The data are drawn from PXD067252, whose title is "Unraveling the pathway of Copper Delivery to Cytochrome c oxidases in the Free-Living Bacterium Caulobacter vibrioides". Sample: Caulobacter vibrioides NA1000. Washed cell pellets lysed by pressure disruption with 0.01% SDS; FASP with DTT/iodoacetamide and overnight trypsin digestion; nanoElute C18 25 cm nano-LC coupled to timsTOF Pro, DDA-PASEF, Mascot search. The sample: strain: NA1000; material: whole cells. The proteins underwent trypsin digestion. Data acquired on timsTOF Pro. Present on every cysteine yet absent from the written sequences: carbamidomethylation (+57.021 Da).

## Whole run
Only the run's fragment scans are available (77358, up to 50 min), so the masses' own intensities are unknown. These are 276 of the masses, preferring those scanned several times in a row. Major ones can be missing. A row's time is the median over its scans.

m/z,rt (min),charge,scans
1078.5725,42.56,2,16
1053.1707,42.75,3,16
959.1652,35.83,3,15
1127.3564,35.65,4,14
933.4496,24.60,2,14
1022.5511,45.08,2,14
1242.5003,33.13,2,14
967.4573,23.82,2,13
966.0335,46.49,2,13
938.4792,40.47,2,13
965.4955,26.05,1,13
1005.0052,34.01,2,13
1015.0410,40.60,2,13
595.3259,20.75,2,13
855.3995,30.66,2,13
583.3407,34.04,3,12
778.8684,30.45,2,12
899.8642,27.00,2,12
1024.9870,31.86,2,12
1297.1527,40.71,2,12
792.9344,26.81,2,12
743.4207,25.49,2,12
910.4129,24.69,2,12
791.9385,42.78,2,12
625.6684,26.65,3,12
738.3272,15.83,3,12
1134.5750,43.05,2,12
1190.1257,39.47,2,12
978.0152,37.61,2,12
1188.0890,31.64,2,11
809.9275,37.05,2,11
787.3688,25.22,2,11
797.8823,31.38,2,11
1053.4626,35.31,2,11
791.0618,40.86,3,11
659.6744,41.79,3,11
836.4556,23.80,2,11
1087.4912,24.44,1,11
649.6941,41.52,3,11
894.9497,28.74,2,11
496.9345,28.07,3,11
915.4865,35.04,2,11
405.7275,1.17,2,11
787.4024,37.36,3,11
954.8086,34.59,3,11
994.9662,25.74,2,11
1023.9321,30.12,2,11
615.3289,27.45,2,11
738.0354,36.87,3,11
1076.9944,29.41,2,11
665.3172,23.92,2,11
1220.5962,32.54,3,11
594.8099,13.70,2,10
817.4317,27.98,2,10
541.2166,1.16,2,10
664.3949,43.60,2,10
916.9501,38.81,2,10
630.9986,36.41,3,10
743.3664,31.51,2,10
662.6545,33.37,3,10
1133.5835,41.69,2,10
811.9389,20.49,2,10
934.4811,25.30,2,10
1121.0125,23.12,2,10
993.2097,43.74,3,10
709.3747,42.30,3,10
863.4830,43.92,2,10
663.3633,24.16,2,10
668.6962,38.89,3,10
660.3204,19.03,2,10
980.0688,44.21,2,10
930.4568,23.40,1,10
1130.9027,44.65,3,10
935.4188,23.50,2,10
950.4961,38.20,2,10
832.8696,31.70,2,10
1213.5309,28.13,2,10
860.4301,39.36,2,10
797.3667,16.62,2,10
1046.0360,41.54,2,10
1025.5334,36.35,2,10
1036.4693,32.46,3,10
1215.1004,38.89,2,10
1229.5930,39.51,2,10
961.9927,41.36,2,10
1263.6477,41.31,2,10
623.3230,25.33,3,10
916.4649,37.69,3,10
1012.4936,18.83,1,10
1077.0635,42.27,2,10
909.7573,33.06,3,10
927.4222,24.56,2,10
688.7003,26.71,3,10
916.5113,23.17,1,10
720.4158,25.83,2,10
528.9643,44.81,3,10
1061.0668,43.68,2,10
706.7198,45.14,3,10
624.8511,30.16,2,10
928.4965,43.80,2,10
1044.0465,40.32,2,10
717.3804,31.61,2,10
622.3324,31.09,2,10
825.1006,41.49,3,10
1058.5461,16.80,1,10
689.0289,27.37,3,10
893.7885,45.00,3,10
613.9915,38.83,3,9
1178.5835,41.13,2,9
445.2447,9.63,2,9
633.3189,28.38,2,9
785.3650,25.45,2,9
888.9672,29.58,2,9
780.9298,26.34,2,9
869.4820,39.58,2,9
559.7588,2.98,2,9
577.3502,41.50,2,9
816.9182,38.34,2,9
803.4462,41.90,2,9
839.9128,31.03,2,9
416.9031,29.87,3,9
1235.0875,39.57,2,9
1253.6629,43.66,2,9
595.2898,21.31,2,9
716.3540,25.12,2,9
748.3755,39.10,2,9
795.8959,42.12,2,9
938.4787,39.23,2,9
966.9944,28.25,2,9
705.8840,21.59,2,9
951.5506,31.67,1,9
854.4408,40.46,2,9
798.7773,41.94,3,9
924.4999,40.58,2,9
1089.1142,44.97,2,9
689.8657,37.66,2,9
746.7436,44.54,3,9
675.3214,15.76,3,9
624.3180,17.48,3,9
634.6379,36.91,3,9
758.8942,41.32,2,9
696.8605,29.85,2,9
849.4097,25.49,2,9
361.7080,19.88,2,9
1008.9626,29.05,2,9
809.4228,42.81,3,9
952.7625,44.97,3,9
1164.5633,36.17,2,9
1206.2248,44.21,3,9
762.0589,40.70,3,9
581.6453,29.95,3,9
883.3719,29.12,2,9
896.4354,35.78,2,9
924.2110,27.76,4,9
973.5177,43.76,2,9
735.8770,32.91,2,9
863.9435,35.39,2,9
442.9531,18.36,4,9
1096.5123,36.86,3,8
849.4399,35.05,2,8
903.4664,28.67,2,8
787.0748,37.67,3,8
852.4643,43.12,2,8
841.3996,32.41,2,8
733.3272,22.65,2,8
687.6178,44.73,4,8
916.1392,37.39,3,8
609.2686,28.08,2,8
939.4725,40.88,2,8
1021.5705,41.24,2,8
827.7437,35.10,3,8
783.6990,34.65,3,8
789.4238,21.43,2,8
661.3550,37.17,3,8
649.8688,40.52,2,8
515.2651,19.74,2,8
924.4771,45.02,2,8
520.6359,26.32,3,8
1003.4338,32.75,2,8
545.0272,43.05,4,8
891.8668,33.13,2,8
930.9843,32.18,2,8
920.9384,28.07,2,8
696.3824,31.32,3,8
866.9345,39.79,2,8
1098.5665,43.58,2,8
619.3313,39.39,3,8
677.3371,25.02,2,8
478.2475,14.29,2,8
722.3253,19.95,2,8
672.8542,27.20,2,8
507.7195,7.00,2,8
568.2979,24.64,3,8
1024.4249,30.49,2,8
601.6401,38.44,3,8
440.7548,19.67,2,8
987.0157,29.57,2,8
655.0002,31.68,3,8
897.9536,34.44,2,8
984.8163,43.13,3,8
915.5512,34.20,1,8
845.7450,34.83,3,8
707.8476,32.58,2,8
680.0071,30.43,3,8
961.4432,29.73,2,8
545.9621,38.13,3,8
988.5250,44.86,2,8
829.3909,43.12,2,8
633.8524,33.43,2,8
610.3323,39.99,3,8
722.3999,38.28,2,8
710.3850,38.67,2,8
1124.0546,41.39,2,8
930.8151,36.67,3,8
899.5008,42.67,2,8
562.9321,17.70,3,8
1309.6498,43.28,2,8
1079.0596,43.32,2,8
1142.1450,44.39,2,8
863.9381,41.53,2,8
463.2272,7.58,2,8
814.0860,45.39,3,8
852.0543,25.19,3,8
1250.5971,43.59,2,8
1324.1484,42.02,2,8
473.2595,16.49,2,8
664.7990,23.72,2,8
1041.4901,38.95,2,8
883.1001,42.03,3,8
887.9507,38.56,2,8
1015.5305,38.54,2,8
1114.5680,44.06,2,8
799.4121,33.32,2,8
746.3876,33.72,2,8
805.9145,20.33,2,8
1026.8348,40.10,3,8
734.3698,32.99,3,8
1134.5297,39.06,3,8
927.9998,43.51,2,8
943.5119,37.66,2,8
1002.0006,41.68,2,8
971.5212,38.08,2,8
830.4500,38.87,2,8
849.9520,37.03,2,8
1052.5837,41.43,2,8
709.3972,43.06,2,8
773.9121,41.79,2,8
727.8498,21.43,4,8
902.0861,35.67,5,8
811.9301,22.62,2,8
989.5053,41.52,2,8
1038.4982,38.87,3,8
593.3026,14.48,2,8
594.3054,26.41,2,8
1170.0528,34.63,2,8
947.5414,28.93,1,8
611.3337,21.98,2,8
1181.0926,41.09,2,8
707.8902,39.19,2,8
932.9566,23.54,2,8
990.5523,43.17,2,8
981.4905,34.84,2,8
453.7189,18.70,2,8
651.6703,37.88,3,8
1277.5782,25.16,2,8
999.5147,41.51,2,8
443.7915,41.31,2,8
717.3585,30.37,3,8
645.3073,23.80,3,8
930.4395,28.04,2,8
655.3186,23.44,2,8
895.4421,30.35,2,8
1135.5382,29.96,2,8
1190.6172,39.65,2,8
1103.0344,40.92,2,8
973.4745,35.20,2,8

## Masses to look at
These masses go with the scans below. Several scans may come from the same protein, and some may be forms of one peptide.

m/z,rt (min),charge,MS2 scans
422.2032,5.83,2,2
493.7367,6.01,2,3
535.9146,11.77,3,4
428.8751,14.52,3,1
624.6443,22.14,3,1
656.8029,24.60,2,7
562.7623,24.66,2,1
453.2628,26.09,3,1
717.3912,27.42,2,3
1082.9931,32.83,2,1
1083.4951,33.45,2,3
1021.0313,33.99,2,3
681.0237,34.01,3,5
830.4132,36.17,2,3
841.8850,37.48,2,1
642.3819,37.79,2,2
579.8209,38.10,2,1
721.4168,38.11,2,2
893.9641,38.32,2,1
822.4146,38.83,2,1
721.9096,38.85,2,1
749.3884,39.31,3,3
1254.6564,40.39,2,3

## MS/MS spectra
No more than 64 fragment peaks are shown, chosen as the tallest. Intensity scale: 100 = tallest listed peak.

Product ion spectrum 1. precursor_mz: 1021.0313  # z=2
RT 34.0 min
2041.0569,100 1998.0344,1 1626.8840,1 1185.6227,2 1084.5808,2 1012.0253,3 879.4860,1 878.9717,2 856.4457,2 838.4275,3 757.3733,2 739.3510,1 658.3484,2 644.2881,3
Ion assignments: 2041.06 is precursor | 644.29 is b7 | 838.43 is b9-H2O | 1012.03 is precursor-H2O(2+) | 658.35 is y6 | 1084.58 is y11 | 856.45 is b9 | 757.37 is b8 | 1185.62 is y12 | 739.35 is b8-H2O | 1626.88 is y17
ID: GIDEGATLVTGGVGRPEGLDK, probability 90%

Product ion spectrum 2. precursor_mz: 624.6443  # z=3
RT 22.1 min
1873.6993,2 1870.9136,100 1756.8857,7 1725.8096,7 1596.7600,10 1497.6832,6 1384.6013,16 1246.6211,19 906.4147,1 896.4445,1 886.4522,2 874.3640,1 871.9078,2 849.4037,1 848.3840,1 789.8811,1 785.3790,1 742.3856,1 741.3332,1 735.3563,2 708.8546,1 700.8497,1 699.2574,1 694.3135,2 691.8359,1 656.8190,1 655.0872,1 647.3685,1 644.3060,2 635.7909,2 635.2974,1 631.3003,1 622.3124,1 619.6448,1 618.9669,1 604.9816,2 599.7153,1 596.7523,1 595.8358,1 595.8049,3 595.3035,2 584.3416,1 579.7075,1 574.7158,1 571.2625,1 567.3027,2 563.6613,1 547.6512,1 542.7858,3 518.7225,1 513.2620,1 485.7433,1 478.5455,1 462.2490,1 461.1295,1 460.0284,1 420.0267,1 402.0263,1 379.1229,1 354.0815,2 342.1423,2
Ion assignments: 1384.60 is b12 | 1596.76 is b14 | 1725.81 is b15 | 1756.89 is y15 | 1497.68 is b13 | 886.45 is y8-H2O | 595.30 is y10(2+) | 735.36 is y13-NH3(2+) | 618.97 is precursor-NH3(3+) | 789.88 is b14-H2O(2+) | 635.30 is b11(2+)
ID: DRNAPEERVDSDIVEK, probability 90%

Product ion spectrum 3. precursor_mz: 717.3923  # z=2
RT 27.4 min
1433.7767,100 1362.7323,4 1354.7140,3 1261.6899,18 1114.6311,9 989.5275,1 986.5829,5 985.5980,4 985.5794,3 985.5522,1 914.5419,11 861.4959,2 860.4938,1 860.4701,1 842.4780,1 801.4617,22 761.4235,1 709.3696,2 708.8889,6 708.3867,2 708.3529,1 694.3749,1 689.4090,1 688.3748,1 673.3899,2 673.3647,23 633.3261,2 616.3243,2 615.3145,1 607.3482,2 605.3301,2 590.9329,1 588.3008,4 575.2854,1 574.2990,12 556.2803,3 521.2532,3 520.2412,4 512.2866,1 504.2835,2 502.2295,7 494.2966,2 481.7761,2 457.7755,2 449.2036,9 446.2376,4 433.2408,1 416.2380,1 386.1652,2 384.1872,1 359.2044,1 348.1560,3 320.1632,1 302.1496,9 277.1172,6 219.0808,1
Ion assignments: 1433.78 is precursor | 673.36 is y6 | 801.46 is y7 | 1261.69 is y11 | 574.30 is y5 | 914.54 is y8 | 449.20 is b4 | 1114.63 is y10 | 302.15 is b3-H2O | 502.23 is b5-H2O | 277.12 is int FE | 708.89 is precursor-NH3(2+) | 1362.73 is y12 | 446.24 is y4 | 520.24 is b5 | 348.16 is int FEA | 985.58 is y9 | 556.28 is y5-H2O | 633.33 is b6 | 708.39 is precursor-H2O(2+) | 605.33 is a6 | 457.78 is y8(2+) | 615.31 is b6-H2O | 860.49 is b8 | 320.16 is b3 | 359.20 is y3 | 842.48 is b8-H2O | 761.42 is b7
ID: ATFEALKVQSSPR, probability 99%

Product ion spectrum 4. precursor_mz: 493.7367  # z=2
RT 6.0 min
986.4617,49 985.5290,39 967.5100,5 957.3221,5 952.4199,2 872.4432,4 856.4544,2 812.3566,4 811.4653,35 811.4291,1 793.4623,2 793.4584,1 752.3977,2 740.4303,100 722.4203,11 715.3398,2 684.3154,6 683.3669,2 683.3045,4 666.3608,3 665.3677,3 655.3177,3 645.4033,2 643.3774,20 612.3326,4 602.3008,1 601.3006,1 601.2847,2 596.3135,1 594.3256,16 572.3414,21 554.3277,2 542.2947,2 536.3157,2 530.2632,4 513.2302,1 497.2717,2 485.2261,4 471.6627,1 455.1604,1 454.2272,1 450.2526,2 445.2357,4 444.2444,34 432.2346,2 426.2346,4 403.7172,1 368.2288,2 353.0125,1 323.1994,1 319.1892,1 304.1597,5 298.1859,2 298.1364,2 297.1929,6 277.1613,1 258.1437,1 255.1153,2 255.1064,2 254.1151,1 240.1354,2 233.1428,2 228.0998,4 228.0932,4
Ion assignments: 304.16 is y2 | 683.30 is b6 | 812.36 is b7 | 485.23 is precursor-NH3(2+) | 530.26 is y4 | 655.32 is a6 | 715.34 is y6 | 255.11 is b2-NH3 | 601.30 is y5 | 513.23 is y4-NH3
ID: DRNAPEER, probability 90%
Probably mixed in: SSAPAKPAEK (2+, m/z 493.27): 444.24 is y4 | 542.29 is b6 | 572.34 is y5 | 643.38 is y6 | 740.43 is y7 | 811.47 is y8

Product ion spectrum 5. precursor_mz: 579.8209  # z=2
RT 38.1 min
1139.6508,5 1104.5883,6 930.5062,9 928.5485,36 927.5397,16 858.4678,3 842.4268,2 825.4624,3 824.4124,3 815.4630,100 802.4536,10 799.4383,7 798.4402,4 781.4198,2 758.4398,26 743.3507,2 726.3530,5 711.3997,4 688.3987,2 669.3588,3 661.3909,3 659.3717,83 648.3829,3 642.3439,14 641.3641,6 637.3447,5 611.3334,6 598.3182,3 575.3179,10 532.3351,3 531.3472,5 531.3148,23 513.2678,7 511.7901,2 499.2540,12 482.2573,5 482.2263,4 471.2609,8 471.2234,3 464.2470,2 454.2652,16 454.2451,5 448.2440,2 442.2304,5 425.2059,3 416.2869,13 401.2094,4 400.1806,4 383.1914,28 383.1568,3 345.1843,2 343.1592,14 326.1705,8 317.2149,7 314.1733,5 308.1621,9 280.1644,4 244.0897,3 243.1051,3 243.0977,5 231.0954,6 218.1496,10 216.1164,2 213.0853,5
Ion assignments: 815.46 is y8 | 659.37 is y6 | 928.55 is y9 | 383.19 is b4-H2O | 758.44 is y7 | 531.31 is y5 | 642.34 is y6-NH3 | 343.16 is int VQD | 416.29 is y4 | 218.15 is y2 | 326.17 is b3-H2O | 317.21 is y3 | 641.36 is y6-H2O | 231.10 is b2 | 213.09 is b2-H2O | 314.17 is int DVV | 482.26 is b5-H2O | 442.23 is int VQDV | 401.21 is b4 | 400.18 is int GVQD | 798.44 is y8-NH3 | 824.41 is b8-H2O | 743.35 is b7 | 842.43 is b8
ID: ETLGVQDVVAK, probability 99%

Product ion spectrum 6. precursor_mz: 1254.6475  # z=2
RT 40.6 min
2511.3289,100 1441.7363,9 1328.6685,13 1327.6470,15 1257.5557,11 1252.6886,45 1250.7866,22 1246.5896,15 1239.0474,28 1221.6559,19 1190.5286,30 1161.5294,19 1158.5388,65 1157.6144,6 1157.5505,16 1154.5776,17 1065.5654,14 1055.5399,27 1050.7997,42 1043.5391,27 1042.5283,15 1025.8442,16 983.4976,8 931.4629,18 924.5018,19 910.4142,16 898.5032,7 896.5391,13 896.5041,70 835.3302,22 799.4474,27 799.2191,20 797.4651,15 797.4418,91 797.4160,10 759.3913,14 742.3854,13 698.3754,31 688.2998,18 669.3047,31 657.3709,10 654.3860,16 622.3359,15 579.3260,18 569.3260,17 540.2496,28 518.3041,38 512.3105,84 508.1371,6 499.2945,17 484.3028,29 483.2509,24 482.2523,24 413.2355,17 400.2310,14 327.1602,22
Ion assignments: 896.50 is y7 | 698.38 is b6 | 569.33 is b5 | 983.50 is b9
ID: MRALPEGLDEARLCHAWILTR, probability 60%

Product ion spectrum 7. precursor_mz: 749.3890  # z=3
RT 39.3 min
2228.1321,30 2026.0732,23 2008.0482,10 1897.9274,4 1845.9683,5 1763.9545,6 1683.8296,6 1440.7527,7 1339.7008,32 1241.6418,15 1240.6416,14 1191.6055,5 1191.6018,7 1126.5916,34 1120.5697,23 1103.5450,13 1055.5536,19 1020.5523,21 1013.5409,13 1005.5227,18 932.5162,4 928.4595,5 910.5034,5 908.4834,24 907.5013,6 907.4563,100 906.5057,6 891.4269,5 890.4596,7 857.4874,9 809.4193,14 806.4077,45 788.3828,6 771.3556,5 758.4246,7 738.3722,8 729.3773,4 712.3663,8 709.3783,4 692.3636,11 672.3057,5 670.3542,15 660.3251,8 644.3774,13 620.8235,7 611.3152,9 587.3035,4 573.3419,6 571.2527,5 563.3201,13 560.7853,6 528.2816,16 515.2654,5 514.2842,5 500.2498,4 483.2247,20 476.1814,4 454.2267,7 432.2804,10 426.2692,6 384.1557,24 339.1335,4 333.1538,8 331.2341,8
Ion assignments: 907.46 is y8 | 806.41 is y7 | 1126.59 is b10 | 1339.70 is b12 | 384.16 is b3 | 908.48 is b8 | 2026.07 is y18 | 1120.57 is y10 | 483.22 is b4 | 1055.55 is b9 | 528.28 is b9(2+) | 1241.64 is b11 M+1 | 670.35 is b12(2+) | 809.42 is b7 | 1240.64 is b11 | 563.32 is y5 | 1103.55 is y10-NH3 | 1013.54 is y18(2+) | 692.36 is y6 | 432.28 is y4 | 2008.05 is y18-H2O | 611.32 is b5 | 331.23 is y3 | 712.37 is b13-NH3(2+) | 333.15 is int FAN | 454.23 is y8(2+) | 620.82 is b11(2+) | 1440.75 is b13 | 426.27 is int VKPT | 560.79 is y10(2+) | 788.38 is y7-H2O | 1683.83 is b15 | 1763.95 is y16 | 1191.61 is y11 | 1845.97 is y17-NH3 | 587.30 is y11-H2O(2+) | 1897.93 is b17-H2O | 476.18 is int TNEM
ID: GYYVKPTVFANVTNEMTIAK, probability 99%

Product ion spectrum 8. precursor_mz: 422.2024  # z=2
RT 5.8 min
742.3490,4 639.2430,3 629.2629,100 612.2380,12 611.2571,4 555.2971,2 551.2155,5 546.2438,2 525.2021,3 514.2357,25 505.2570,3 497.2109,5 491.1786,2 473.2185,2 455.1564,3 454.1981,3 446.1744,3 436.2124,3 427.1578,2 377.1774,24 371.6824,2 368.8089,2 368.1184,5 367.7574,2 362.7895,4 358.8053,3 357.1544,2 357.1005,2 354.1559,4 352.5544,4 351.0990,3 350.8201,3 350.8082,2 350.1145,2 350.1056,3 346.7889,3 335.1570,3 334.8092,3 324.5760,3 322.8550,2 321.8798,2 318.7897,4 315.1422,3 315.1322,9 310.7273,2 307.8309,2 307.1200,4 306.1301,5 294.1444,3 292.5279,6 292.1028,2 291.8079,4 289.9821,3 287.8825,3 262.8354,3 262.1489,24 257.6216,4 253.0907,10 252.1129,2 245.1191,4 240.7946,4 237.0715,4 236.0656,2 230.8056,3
Ion assignments: 629.26 is y5 | 514.24 is y4 | 377.18 is y3 | 262.15 is y2 | 612.24 is y5-NH3 | 253.09 is int DH | 315.13 is y5(2+) | 368.12 is int DHD | 497.21 is y4-NH3 | 306.13 is y5-H2O(2+) | 611.26 is y5-H2O | 742.35 is y6 | 257.62 is y4(2+) | 371.68 is y6(2+)
ID: TIDHDSR, probability 99%

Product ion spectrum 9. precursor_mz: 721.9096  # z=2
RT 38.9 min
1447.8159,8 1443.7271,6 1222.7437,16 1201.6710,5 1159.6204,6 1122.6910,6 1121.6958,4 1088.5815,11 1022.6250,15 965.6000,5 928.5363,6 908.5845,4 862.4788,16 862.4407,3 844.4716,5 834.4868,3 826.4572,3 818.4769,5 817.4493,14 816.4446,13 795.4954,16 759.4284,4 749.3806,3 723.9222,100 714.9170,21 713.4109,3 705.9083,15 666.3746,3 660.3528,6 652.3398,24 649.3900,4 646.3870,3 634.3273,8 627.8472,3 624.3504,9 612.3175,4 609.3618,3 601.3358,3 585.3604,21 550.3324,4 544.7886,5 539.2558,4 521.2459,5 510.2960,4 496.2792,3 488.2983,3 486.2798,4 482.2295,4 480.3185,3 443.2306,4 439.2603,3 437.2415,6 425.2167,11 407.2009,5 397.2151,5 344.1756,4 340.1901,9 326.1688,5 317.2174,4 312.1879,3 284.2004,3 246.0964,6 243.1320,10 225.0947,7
Ion assignments: 816.44 is y8 | 660.35 is y6 | 1159.62 is y11 | 759.43 is y7 | 317.22 is y3 | 609.36 is b6-H2O | 284.20 is b3 | 627.85 is y12-H2O(2+) | 496.28 is b5-H2O | 666.37 is b7-H2O
ID: AVLETLGVQ[+0.9840]DVVAK, probability 75%

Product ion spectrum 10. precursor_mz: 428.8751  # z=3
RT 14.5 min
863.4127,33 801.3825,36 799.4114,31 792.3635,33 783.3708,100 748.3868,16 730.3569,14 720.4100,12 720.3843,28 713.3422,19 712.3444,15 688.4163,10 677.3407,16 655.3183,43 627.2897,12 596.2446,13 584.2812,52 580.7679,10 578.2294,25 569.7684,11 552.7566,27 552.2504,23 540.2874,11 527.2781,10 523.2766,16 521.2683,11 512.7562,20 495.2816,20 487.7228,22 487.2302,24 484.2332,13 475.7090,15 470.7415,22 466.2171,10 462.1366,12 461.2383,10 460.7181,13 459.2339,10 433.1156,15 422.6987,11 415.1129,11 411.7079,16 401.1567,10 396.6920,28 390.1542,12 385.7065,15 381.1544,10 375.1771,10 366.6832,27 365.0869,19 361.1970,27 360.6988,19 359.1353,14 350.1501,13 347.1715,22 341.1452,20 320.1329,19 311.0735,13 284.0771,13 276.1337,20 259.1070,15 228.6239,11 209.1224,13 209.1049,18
Ion assignments: 783.37 is y9-H2O | 801.38 is y9 | 347.17 is b3 | 341.15 is int PAGD | 276.13 is b2 | 259.11 is b2-NH3 | 712.34 is y8-H2O | 730.36 is y8 | 460.72 is y10-H2O(2+) | 484.23 is b4 | 390.15 is y5 | 569.77 is b11(2+) | 466.22 is b4-H2O
ID: FQAHASRPAGDGA, probability 99%

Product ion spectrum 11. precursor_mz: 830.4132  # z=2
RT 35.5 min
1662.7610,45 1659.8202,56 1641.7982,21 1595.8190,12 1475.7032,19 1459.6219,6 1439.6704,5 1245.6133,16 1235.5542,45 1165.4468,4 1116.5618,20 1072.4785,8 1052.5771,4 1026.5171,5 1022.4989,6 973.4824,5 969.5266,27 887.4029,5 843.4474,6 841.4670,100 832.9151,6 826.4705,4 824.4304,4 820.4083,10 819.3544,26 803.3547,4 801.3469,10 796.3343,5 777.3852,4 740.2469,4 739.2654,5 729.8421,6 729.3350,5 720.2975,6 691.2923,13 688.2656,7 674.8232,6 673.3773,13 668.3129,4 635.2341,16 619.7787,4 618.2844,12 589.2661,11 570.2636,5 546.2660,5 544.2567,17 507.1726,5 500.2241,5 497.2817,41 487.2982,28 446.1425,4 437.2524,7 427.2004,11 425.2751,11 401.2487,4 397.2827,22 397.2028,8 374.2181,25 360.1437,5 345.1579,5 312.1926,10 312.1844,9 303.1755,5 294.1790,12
Ion assignments: 841.47 is y7 | 1659.82 is precursor | 487.30 is y4 | 969.53 is y9 | 819.35 is b8 | 374.22 is y3 | 1116.56 is y10 | 1475.70 is y13 | 544.26 is b5 | 1245.61 is y11 | 673.38 is y5 | 691.29 is b6 | 801.35 is b8-H2O | 397.20 is b4-H2O | 729.84 is y13-NH3(2+) | 507.17 is int TEEM[+15.9949] | 729.34 is y13-H2O(2+) | 303.18 is y2 | 824.43 is y7-NH3
ID: AITEEM[+15.9949]GAPAWLAQR, probability 99%

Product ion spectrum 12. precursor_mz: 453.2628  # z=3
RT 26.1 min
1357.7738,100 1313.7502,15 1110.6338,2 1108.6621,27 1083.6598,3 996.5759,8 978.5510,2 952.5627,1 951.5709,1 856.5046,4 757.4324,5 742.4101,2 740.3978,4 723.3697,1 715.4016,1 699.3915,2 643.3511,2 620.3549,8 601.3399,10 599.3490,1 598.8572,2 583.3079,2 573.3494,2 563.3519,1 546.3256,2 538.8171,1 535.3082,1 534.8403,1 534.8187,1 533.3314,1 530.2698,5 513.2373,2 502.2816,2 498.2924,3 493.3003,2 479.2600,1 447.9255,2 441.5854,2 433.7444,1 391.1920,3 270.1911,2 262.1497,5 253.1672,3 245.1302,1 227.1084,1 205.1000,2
Ion assignments: 1357.77 is precursor | 1108.66 is y9-NH3 | 601.34 is b5 | 620.35 is y10-NH3(2+) | 530.27 is y4-NH3 | 757.43 is y6 | 262.15 is y2 | 856.50 is y7 | 740.40 is y6-NH3 | 498.29 is y8-NH3(2+) | 391.19 is y3 | 502.28 is b4 | 643.35 is y5-NH3 | 205.10 is a2 | 563.35 is y9(2+)
ID: TMIRVPLRESR, probability 99%

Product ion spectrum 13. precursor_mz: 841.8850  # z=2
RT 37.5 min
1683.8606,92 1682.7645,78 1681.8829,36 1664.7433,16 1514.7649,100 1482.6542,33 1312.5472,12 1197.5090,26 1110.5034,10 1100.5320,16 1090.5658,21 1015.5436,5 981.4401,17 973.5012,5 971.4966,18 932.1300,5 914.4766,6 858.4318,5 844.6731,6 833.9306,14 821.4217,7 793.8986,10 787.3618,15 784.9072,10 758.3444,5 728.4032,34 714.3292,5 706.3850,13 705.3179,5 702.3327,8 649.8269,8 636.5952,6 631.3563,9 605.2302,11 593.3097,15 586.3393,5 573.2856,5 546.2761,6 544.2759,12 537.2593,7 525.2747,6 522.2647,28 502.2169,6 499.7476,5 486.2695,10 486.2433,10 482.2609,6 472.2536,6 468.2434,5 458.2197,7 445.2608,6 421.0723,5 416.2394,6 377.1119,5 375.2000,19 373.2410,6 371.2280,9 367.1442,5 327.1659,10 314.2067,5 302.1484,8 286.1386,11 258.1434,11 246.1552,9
Ion assignments: 1682.76 is precursor | 1482.65 is y13 | 522.26 is y4 | 1197.51 is y10 | 375.20 is y3 | 981.44 is y8 | 593.31 is y5 | 706.39 is y6 | 1312.55 is y11 | 286.14 is int GLD | 258.14 is b3 | 1110.50 is y9 | 371.23 is b4 | 246.16 is y2 | 702.33 is b7 | 821.42 is y7 | 377.11 is int SEC | 573.29 is b6 | 468.24 is b5-H2O
ID: SIGLDSECDLAFEAR, probability 99%

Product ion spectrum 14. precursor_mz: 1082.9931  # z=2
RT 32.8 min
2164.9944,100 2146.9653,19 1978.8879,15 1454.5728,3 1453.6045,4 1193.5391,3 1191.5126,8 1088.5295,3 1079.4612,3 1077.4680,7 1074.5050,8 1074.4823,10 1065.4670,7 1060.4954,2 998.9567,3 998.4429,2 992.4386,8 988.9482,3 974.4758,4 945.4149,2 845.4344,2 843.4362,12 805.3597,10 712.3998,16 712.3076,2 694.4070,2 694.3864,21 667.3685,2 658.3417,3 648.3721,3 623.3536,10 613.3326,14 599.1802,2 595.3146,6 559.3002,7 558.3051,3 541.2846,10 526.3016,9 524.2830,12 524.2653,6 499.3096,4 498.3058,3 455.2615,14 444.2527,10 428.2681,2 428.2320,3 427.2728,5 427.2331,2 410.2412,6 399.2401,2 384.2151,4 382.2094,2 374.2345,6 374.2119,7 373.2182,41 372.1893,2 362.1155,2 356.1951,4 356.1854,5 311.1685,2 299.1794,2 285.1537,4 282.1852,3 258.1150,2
Ion assignments: 2164.99 is precursor | 373.22 is y3 | 694.39 is b9-H2O | 712.40 is b9 | 455.26 is b6 | 613.33 is b8 | 843.44 is b10 | 805.36 is y7 | 444.25 is y4 | 1074.48 is precursor-NH3(2+) | 526.30 is b7 | 1191.51 is y11 | 1077.47 is y10 | 595.31 is b8-H2O | 1453.60 is y13 | 974.48 is b11 | 356.20 is y3-NH3 | 285.15 is b4 | 988.95 is y20-H2O(2+) | 1088.53 is b12 | 498.31 is a7 | 558.31 is y5 | 427.23 is y4-NH3
ID: AVGGGIASVMMNSGQSCNAPTR, probability 85% / AVAGGVASVMMNSGQSCNAPTR, probability 10%
The fragments do not clearly separate these candidates.

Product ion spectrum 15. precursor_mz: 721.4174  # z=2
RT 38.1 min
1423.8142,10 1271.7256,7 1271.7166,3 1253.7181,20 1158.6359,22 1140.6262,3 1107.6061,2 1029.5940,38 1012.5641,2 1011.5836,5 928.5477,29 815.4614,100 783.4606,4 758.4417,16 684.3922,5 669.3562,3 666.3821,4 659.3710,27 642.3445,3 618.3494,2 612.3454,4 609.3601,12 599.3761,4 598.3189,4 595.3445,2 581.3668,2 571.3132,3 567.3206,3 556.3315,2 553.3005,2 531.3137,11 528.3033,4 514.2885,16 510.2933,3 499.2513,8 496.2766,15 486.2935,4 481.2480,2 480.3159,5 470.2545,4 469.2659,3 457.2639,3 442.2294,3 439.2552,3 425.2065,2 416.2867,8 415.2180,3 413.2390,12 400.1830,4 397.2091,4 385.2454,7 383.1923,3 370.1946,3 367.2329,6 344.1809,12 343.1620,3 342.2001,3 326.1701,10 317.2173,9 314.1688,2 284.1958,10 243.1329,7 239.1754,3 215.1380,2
Compared with scan 5, the neutral mass is about 283.19 Da heavier. Shared peaks include scan 5's y3, y4, y5, y6, y7, y8 and y9. Moved by the same mass: that scan's b2 to 514.29 (b5 here), b4 to 684.39 (b7 here).
Ion assignments: 815.46 is y8 | 1029.59 is y10 | 928.55 is y9 | 659.37 is y6 | 1158.64 is y11 | 1253.72 is y12-H2O | 514.29 is b5 | 758.44 is y7 | 496.28 is b5-H2O | 413.24 is b4 | 344.18 is int LET | 609.36 is b6-H2O | 531.31 is y5 | 284.20 is b3 | 326.17 is int LET-H2O | 317.22 is y3 | 416.29 is y4 | 385.25 is a4 | 243.13 is int LE | 684.39 is b7 | 1011.58 is y10-H2O | 783.46 is b8 | 486.29 is a5 | 400.18 is int GVQD | 666.38 is b7-H2O | 1140.63 is y11-H2O | 343.16 is int VQD | 442.23 is int VQDV | 642.34 is y6-NH3 | 1271.72 is y12 | 342.20 is int VLE | 571.31 is y11-NH3(2+) | 457.26 is int LETL | 1107.61 is b11-H2O | 314.17 is int DVV | 215.14 is int TL | 1012.56 is y10-NH3
ID: AVLETLGVQDVVAK, probability 99%

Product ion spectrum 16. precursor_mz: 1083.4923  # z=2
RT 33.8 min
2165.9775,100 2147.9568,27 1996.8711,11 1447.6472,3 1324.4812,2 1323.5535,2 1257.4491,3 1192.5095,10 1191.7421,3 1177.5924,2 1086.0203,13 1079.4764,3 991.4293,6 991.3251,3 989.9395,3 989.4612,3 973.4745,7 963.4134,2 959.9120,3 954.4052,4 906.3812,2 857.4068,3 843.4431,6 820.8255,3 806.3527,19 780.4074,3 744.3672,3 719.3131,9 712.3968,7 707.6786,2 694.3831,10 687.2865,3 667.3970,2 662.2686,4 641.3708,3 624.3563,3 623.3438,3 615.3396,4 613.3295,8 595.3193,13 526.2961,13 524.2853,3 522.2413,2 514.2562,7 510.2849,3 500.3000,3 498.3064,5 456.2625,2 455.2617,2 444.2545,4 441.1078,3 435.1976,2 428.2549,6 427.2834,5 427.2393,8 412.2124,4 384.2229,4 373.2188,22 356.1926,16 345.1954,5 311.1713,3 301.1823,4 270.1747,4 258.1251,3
Ion assignments: 2165.98 is precursor | 373.22 is y3 | 806.35 is y7 | 356.19 is b5 | 526.30 is b7 | 595.32 is b8-H2O | 694.38 is b9-H2O | 1192.51 is y11 | 719.31 is y6 | 613.33 is b8 | 712.40 is b9 | 843.44 is b10 | 991.43 is y9 | 498.31 is a7 | 444.25 is y4 | 954.41 is y19-NH3(2+) | 662.27 is y12(2+) | 989.94 is y20-NH3(2+) | 1447.65 is b16 | 455.26 is b6 | 1323.55 is y12
ID: AVAGGVASVMMNSGQSCN[+0.9840]APTR, probability 99%

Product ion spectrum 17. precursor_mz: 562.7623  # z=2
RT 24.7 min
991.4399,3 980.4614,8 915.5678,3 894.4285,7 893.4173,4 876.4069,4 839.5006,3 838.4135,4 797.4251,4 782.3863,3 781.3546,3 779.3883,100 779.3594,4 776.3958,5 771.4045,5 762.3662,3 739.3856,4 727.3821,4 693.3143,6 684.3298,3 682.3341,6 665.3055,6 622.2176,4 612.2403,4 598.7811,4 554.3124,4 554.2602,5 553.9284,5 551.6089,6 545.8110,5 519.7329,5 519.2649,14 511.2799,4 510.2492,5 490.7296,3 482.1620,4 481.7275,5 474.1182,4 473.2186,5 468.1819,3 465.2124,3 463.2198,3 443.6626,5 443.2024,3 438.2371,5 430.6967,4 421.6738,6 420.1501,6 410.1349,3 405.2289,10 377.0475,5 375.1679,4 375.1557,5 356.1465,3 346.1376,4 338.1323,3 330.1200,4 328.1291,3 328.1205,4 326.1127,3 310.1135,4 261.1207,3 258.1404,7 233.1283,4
Ion assignments: 779.39 is y6 | 519.26 is y4 | 405.23 is y3 | 980.46 is y8 | 665.31 is y5-NH3 | 682.33 is y5 | 481.73 is y8-H2O(2+) | 346.14 is b4 | 893.42 is y7 | 876.41 is y7-NH3 | 375.17 is int NPY | 490.73 is y8(2+) | 328.13 is b4-H2O | 762.37 is y6-NH3
ID: GSSNPYNMVR, probability 99%

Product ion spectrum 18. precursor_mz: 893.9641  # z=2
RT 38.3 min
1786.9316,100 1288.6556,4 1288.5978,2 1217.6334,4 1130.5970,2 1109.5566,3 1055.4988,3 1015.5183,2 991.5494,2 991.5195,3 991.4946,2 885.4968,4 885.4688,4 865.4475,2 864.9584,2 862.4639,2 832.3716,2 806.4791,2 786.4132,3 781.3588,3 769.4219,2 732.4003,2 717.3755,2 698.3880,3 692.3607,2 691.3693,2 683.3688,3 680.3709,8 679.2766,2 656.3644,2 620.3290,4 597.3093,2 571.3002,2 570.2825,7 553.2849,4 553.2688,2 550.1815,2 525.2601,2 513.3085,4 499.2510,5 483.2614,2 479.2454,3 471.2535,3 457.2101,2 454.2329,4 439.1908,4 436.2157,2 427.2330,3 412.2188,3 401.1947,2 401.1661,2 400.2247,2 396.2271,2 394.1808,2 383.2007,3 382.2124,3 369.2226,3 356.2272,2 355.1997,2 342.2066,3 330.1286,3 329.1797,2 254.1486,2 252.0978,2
Ion assignments: 680.37 is y14(2+) | 570.28 is b7 | 499.25 is b6 | 1217.63 is y12 | 620.33 is y6 | 1288.66 is y13 | 369.22 is y3 | 471.25 is a6 | 683.37 is b8 | 483.26 is y5 | 691.37 is y7
ID: EGGLAAAINALDAHGGPPR, probability 90%

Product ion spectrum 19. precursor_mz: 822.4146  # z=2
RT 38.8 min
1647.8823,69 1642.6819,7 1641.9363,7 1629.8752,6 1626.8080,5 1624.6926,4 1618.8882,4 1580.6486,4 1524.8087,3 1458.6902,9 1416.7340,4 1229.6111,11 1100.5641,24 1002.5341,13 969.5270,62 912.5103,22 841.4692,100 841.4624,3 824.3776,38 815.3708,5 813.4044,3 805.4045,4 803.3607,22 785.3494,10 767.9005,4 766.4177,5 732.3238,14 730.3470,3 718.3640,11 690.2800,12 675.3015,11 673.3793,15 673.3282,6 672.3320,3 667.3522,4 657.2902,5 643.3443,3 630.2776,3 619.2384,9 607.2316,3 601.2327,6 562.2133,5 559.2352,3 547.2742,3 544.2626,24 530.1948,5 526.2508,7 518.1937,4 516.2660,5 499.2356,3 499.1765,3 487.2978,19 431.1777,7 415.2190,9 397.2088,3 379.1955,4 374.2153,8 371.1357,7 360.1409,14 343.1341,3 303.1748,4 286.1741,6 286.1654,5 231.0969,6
Against scan 11, this peptide measures about 16.00 Da lighter. Recurring here: scan 11's b5, y2, y3, y4, y5, y7 and y9. Shifted by that mass: that scan's b6 to 675.30, b8 to 803.36, y10 to 1100.56, y11 to 1229.61.
Ion assignments: 841.47 is y7 | 969.53 is y9 | 1100.56 is y10 | 544.26 is b5 | 803.36 is b8 | 912.51 is y8 | 487.30 is y4 | 673.38 is y5 | 732.32 is b7 | 360.14 is int TEE | 1229.61 is y11 | 675.30 is b6 | 785.35 is b8-H2O | 415.22 is b4 | 374.22 is y3 | 526.25 is b5-H2O | 286.17 is b3 | 231.10 is int TE | 516.27 is a5 | 657.29 is b6-H2O | 303.17 is y2 | 667.35 is int PAWLAQ | 730.35 is y13(2+) | 813.40 is precursor-H2O(2+) | 397.21 is b4-H2O
ID: AITEEMGAPAWLAQR, probability 99%

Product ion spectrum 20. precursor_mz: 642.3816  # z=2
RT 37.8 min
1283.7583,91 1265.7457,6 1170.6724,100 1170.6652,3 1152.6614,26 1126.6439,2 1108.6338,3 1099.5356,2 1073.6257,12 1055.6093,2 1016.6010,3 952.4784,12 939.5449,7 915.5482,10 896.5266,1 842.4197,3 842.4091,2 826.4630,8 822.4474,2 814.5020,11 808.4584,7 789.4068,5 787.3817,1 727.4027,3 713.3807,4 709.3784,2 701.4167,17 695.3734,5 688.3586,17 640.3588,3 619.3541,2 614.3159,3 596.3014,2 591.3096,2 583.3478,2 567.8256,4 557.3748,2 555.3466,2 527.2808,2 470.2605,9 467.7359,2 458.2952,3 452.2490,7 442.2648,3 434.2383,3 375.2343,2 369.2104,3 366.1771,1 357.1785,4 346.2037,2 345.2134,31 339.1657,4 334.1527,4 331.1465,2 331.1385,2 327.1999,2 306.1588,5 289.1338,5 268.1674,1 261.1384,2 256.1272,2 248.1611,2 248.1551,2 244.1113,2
Ion assignments: none made
ID: unassigned
Seems to contain ions of: WFYTPTDSLR (2+, m/z 643.31): 334.15 is b2 | 375.23 is y3 | 591.31 is y5 | 688.36 is y6 | 789.41 is y7 | 952.48 is y8 | 1099.54 is y9

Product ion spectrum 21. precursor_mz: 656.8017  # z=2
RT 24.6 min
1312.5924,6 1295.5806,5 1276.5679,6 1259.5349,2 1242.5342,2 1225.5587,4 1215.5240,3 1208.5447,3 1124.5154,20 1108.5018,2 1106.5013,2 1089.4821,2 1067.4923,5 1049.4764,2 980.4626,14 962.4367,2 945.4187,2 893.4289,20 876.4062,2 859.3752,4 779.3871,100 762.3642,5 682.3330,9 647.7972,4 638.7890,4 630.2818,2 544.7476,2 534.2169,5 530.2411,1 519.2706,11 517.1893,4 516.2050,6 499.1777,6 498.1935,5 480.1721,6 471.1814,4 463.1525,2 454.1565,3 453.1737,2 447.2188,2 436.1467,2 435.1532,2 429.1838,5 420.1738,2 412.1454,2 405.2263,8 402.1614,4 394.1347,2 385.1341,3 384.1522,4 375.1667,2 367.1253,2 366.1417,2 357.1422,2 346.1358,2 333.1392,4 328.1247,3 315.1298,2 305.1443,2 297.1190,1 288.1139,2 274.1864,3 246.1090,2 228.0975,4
Against scan 17, the neutral mass is about 188.08 Da heavier. Recurring here: scan 17's y3, y4, y5, y6, y7 and y8. Shifted by that mass: that scan's b4 to 534.22 (b6 here).
Ion assignments: 779.39 is y6 | 1124.52 is y10 | 893.43 is y7 | 980.46 is y8 | 519.27 is y4 | 682.33 is y5 | 405.23 is y3 | 516.21 is b6-H2O | 1312.59 is precursor | 534.22 is b6 | 762.36 is y6-NH3 | 1067.49 is y9 | 517.19 is b6-NH3 | 228.10 is b3-H2O | 647.80 is precursor-H2O(2+) | 1225.56 is y11 | 402.16 is b5-H2O | 333.14 is b4 | 274.19 is y2 | 1208.54 is y11-NH3 | 315.13 is b4-H2O | 876.41 is y7-NH3 | 375.17 is int NPY | 420.17 is b5 | 1106.50 is y10-H2O | 346.14 is int GSSN | 447.22 is y7(2+) | 1049.48 is y9-H2O | 305.14 is a4 | 246.11 is b3
ID: STGSSNPYNMVR, probability 99%

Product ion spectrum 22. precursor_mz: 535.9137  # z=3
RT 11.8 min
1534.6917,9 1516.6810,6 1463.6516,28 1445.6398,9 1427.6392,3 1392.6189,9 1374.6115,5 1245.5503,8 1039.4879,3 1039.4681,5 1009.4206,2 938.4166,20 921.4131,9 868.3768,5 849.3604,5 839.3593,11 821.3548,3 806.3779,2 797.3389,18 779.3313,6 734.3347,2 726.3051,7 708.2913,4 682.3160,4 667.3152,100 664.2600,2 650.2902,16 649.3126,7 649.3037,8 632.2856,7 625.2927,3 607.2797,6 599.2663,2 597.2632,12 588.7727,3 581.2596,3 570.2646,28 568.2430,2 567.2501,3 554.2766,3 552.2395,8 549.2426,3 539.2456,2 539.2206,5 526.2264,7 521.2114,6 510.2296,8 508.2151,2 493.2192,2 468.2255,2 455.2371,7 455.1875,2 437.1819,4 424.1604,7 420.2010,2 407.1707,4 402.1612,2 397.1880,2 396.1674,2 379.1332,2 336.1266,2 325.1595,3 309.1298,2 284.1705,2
Ion assignments: 667.32 is y6 | 570.26 is y5 | 1463.65 is y14 | 938.42 is y9 | 650.29 is b7-H2O | 839.36 is y8 | 1392.62 is y13 | 1445.64 is y14-H2O | 1534.69 is y15 | 921.41 is b10-H2O | 1245.55 is y12-H2O | 424.16 is int N[+0.9840]GNH | 632.29 is y12(2+) | 455.24 is y4 | 1516.68 is y15-H2O | 521.21 is int PN[+0.9840]GNH | 1374.61 is y13-H2O | 588.77 is y11(2+) | 821.35 is y8-H2O | 567.25 is b6 | 1039.49 is y10 | 549.24 is b6-H2O | 806.38 is b9-H2O | 284.17 is y2 | 455.19 is int ESHT | 309.13 is int GNH
ID: AAAESHTVGDPN[+0.9840]GNHK, probability 98%

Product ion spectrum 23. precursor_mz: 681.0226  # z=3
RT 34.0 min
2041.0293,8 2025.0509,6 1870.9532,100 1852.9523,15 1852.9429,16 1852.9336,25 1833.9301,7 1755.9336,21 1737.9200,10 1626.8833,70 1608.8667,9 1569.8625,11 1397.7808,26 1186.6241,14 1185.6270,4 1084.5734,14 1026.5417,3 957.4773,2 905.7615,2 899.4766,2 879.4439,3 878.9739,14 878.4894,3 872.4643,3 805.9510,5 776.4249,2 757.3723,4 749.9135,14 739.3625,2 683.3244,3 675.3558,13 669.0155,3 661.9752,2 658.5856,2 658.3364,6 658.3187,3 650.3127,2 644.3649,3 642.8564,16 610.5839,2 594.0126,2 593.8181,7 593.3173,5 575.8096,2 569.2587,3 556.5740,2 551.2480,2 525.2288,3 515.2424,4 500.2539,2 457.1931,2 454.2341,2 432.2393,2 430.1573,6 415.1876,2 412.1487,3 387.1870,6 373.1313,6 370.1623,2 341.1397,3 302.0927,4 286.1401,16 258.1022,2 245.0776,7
The same neutral mass as scan 1, at another charge and at about the same time. Shared peaks include that scan's b8, y6, y11, y12 and y17.
Ion assignments: 1870.95 is y19 | 1626.88 is y17 | 1397.78 is y14 | 1755.93 is y18 | 642.86 is y13(2+) | 1852.94 is y19-H2O | 286.14 is b3 | 749.91 is y15(2+) | 1084.57 is y11 | 675.36 is precursor-NH3(3+) | 1569.86 is y16 | 1737.92 is y18-H2O | 1608.87 is y17-H2O | 593.82 is y12(2+) M+1 | 245.08 is int DE | 658.34 is y6 | 387.19 is a4 | 593.32 is y12(2+) | 757.37 is b8 | 1185.63 is y12 | 525.23 is b6-H2O | 957.48 is b10 | 776.42 is y16-H2O(2+) | 432.24 is y4 | 739.36 is b8-H2O | 415.19 is b4
ID: GIDEGATLVTGGVGRPEGLDK, probability 99%

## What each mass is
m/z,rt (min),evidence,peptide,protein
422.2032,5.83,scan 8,TIDHDSR,FAD assembly factor SdhE (A0A0H3CAN3)
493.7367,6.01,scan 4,DRNAPEER,rpsE
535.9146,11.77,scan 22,AAAESHTVGDPN[+0.9840]GNHK,Aldehyde dehydrogenase (A0A0H3C6U9)
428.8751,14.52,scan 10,FQAHASRPAGDGA,FAD assembly factor SdhE (A0A0H3CAN3)
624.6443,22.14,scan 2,DRNAPEERVDSDIVEK,rpsE
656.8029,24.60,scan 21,STGSSNPYNMVR,rpsE
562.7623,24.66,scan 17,GSSNPYNMVR,rpsE
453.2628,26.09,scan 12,TMIRVPLRESR,rpsE
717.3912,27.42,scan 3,ATFEALKVQSSPR,rpsE
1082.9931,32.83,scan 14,AVGGGIASVMMNSGQSCNAPTR,a variant or close relative of Aldehyde dehydrogenase (A0A0H3C6U9)
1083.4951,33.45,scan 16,AVAGGVASVMMNSGQSCN[+0.9840]APTR,Aldehyde dehydrogenase (A0A0H3C6U9)
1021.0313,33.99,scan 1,GIDEGATLVTGGVGRPEGLDK,Aldehyde dehydrogenase (A0A0H3C6U9)
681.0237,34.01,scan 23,GIDEGATLVTGGVGRPEGLDK,Aldehyde dehydrogenase (A0A0H3C6U9)
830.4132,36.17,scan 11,AITEEM[+15.9949]GAPAWLAQR,Aldehyde dehydrogenase (A0A0H3C6U9)
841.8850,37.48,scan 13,SIGLDSECDLAFEAR,Phospholipase D (A0A0H3C739)
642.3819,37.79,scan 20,unknown,-
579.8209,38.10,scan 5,ETLGVQDVVAK,rpsE
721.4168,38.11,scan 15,AVLETLGVQDVVAK,rpsE
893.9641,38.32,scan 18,EGGLAAAINALDAHGGPPR,Phospholipase D (A0A0H3C739)
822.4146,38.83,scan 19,AITEEMGAPAWLAQR,Aldehyde dehydrogenase (A0A0H3C6U9)
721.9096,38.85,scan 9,AVLETLGVQ[+0.9840]DVVAK (uncertain),"rpsE, if the peptide is right"
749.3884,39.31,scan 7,GYYVKPTVFANVTNEMTIAK,Aldehyde dehydrogenase (A0A0H3C6U9)
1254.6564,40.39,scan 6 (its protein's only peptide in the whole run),MRALPEGLDEARLCHAWILTR (uncertain),"Bacteriophage phiJL001 Gp84 C-terminal domain-containing protein (A0A0H3CAW4), if the peptide is right (rests on one peptide)"

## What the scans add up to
- Scans 1, 7, 11, 14, 16, 19, 22 and 23: 6 peptides of Aldehyde dehydrogenase (CCNA_00424, A0A0H3C6U9) or of its close relatives.
- Scans 2, 3, 4, 5, 12, 15, 17 and 21: 8 peptides of Small ribosomal subunit protein uS5 (rpsE, B8H4F1). These scans cover residues 19-34, 90-100 and 134-172 of its 201 residues. Scan 9 may belong here too.
- Scans 8 and 10: 2 peptides of FAD assembly factor SdhE (CCNA_01921, A0A0H3CAN3). These scans cover residues 2-8 and 85-97 of its 97 residues.
- Scans 13 and 18: 2 peptides of Phospholipase D (CCNA_00556, A0A0H3C739). These scans cover residues 378-392 and 426-444 of its 505 residues.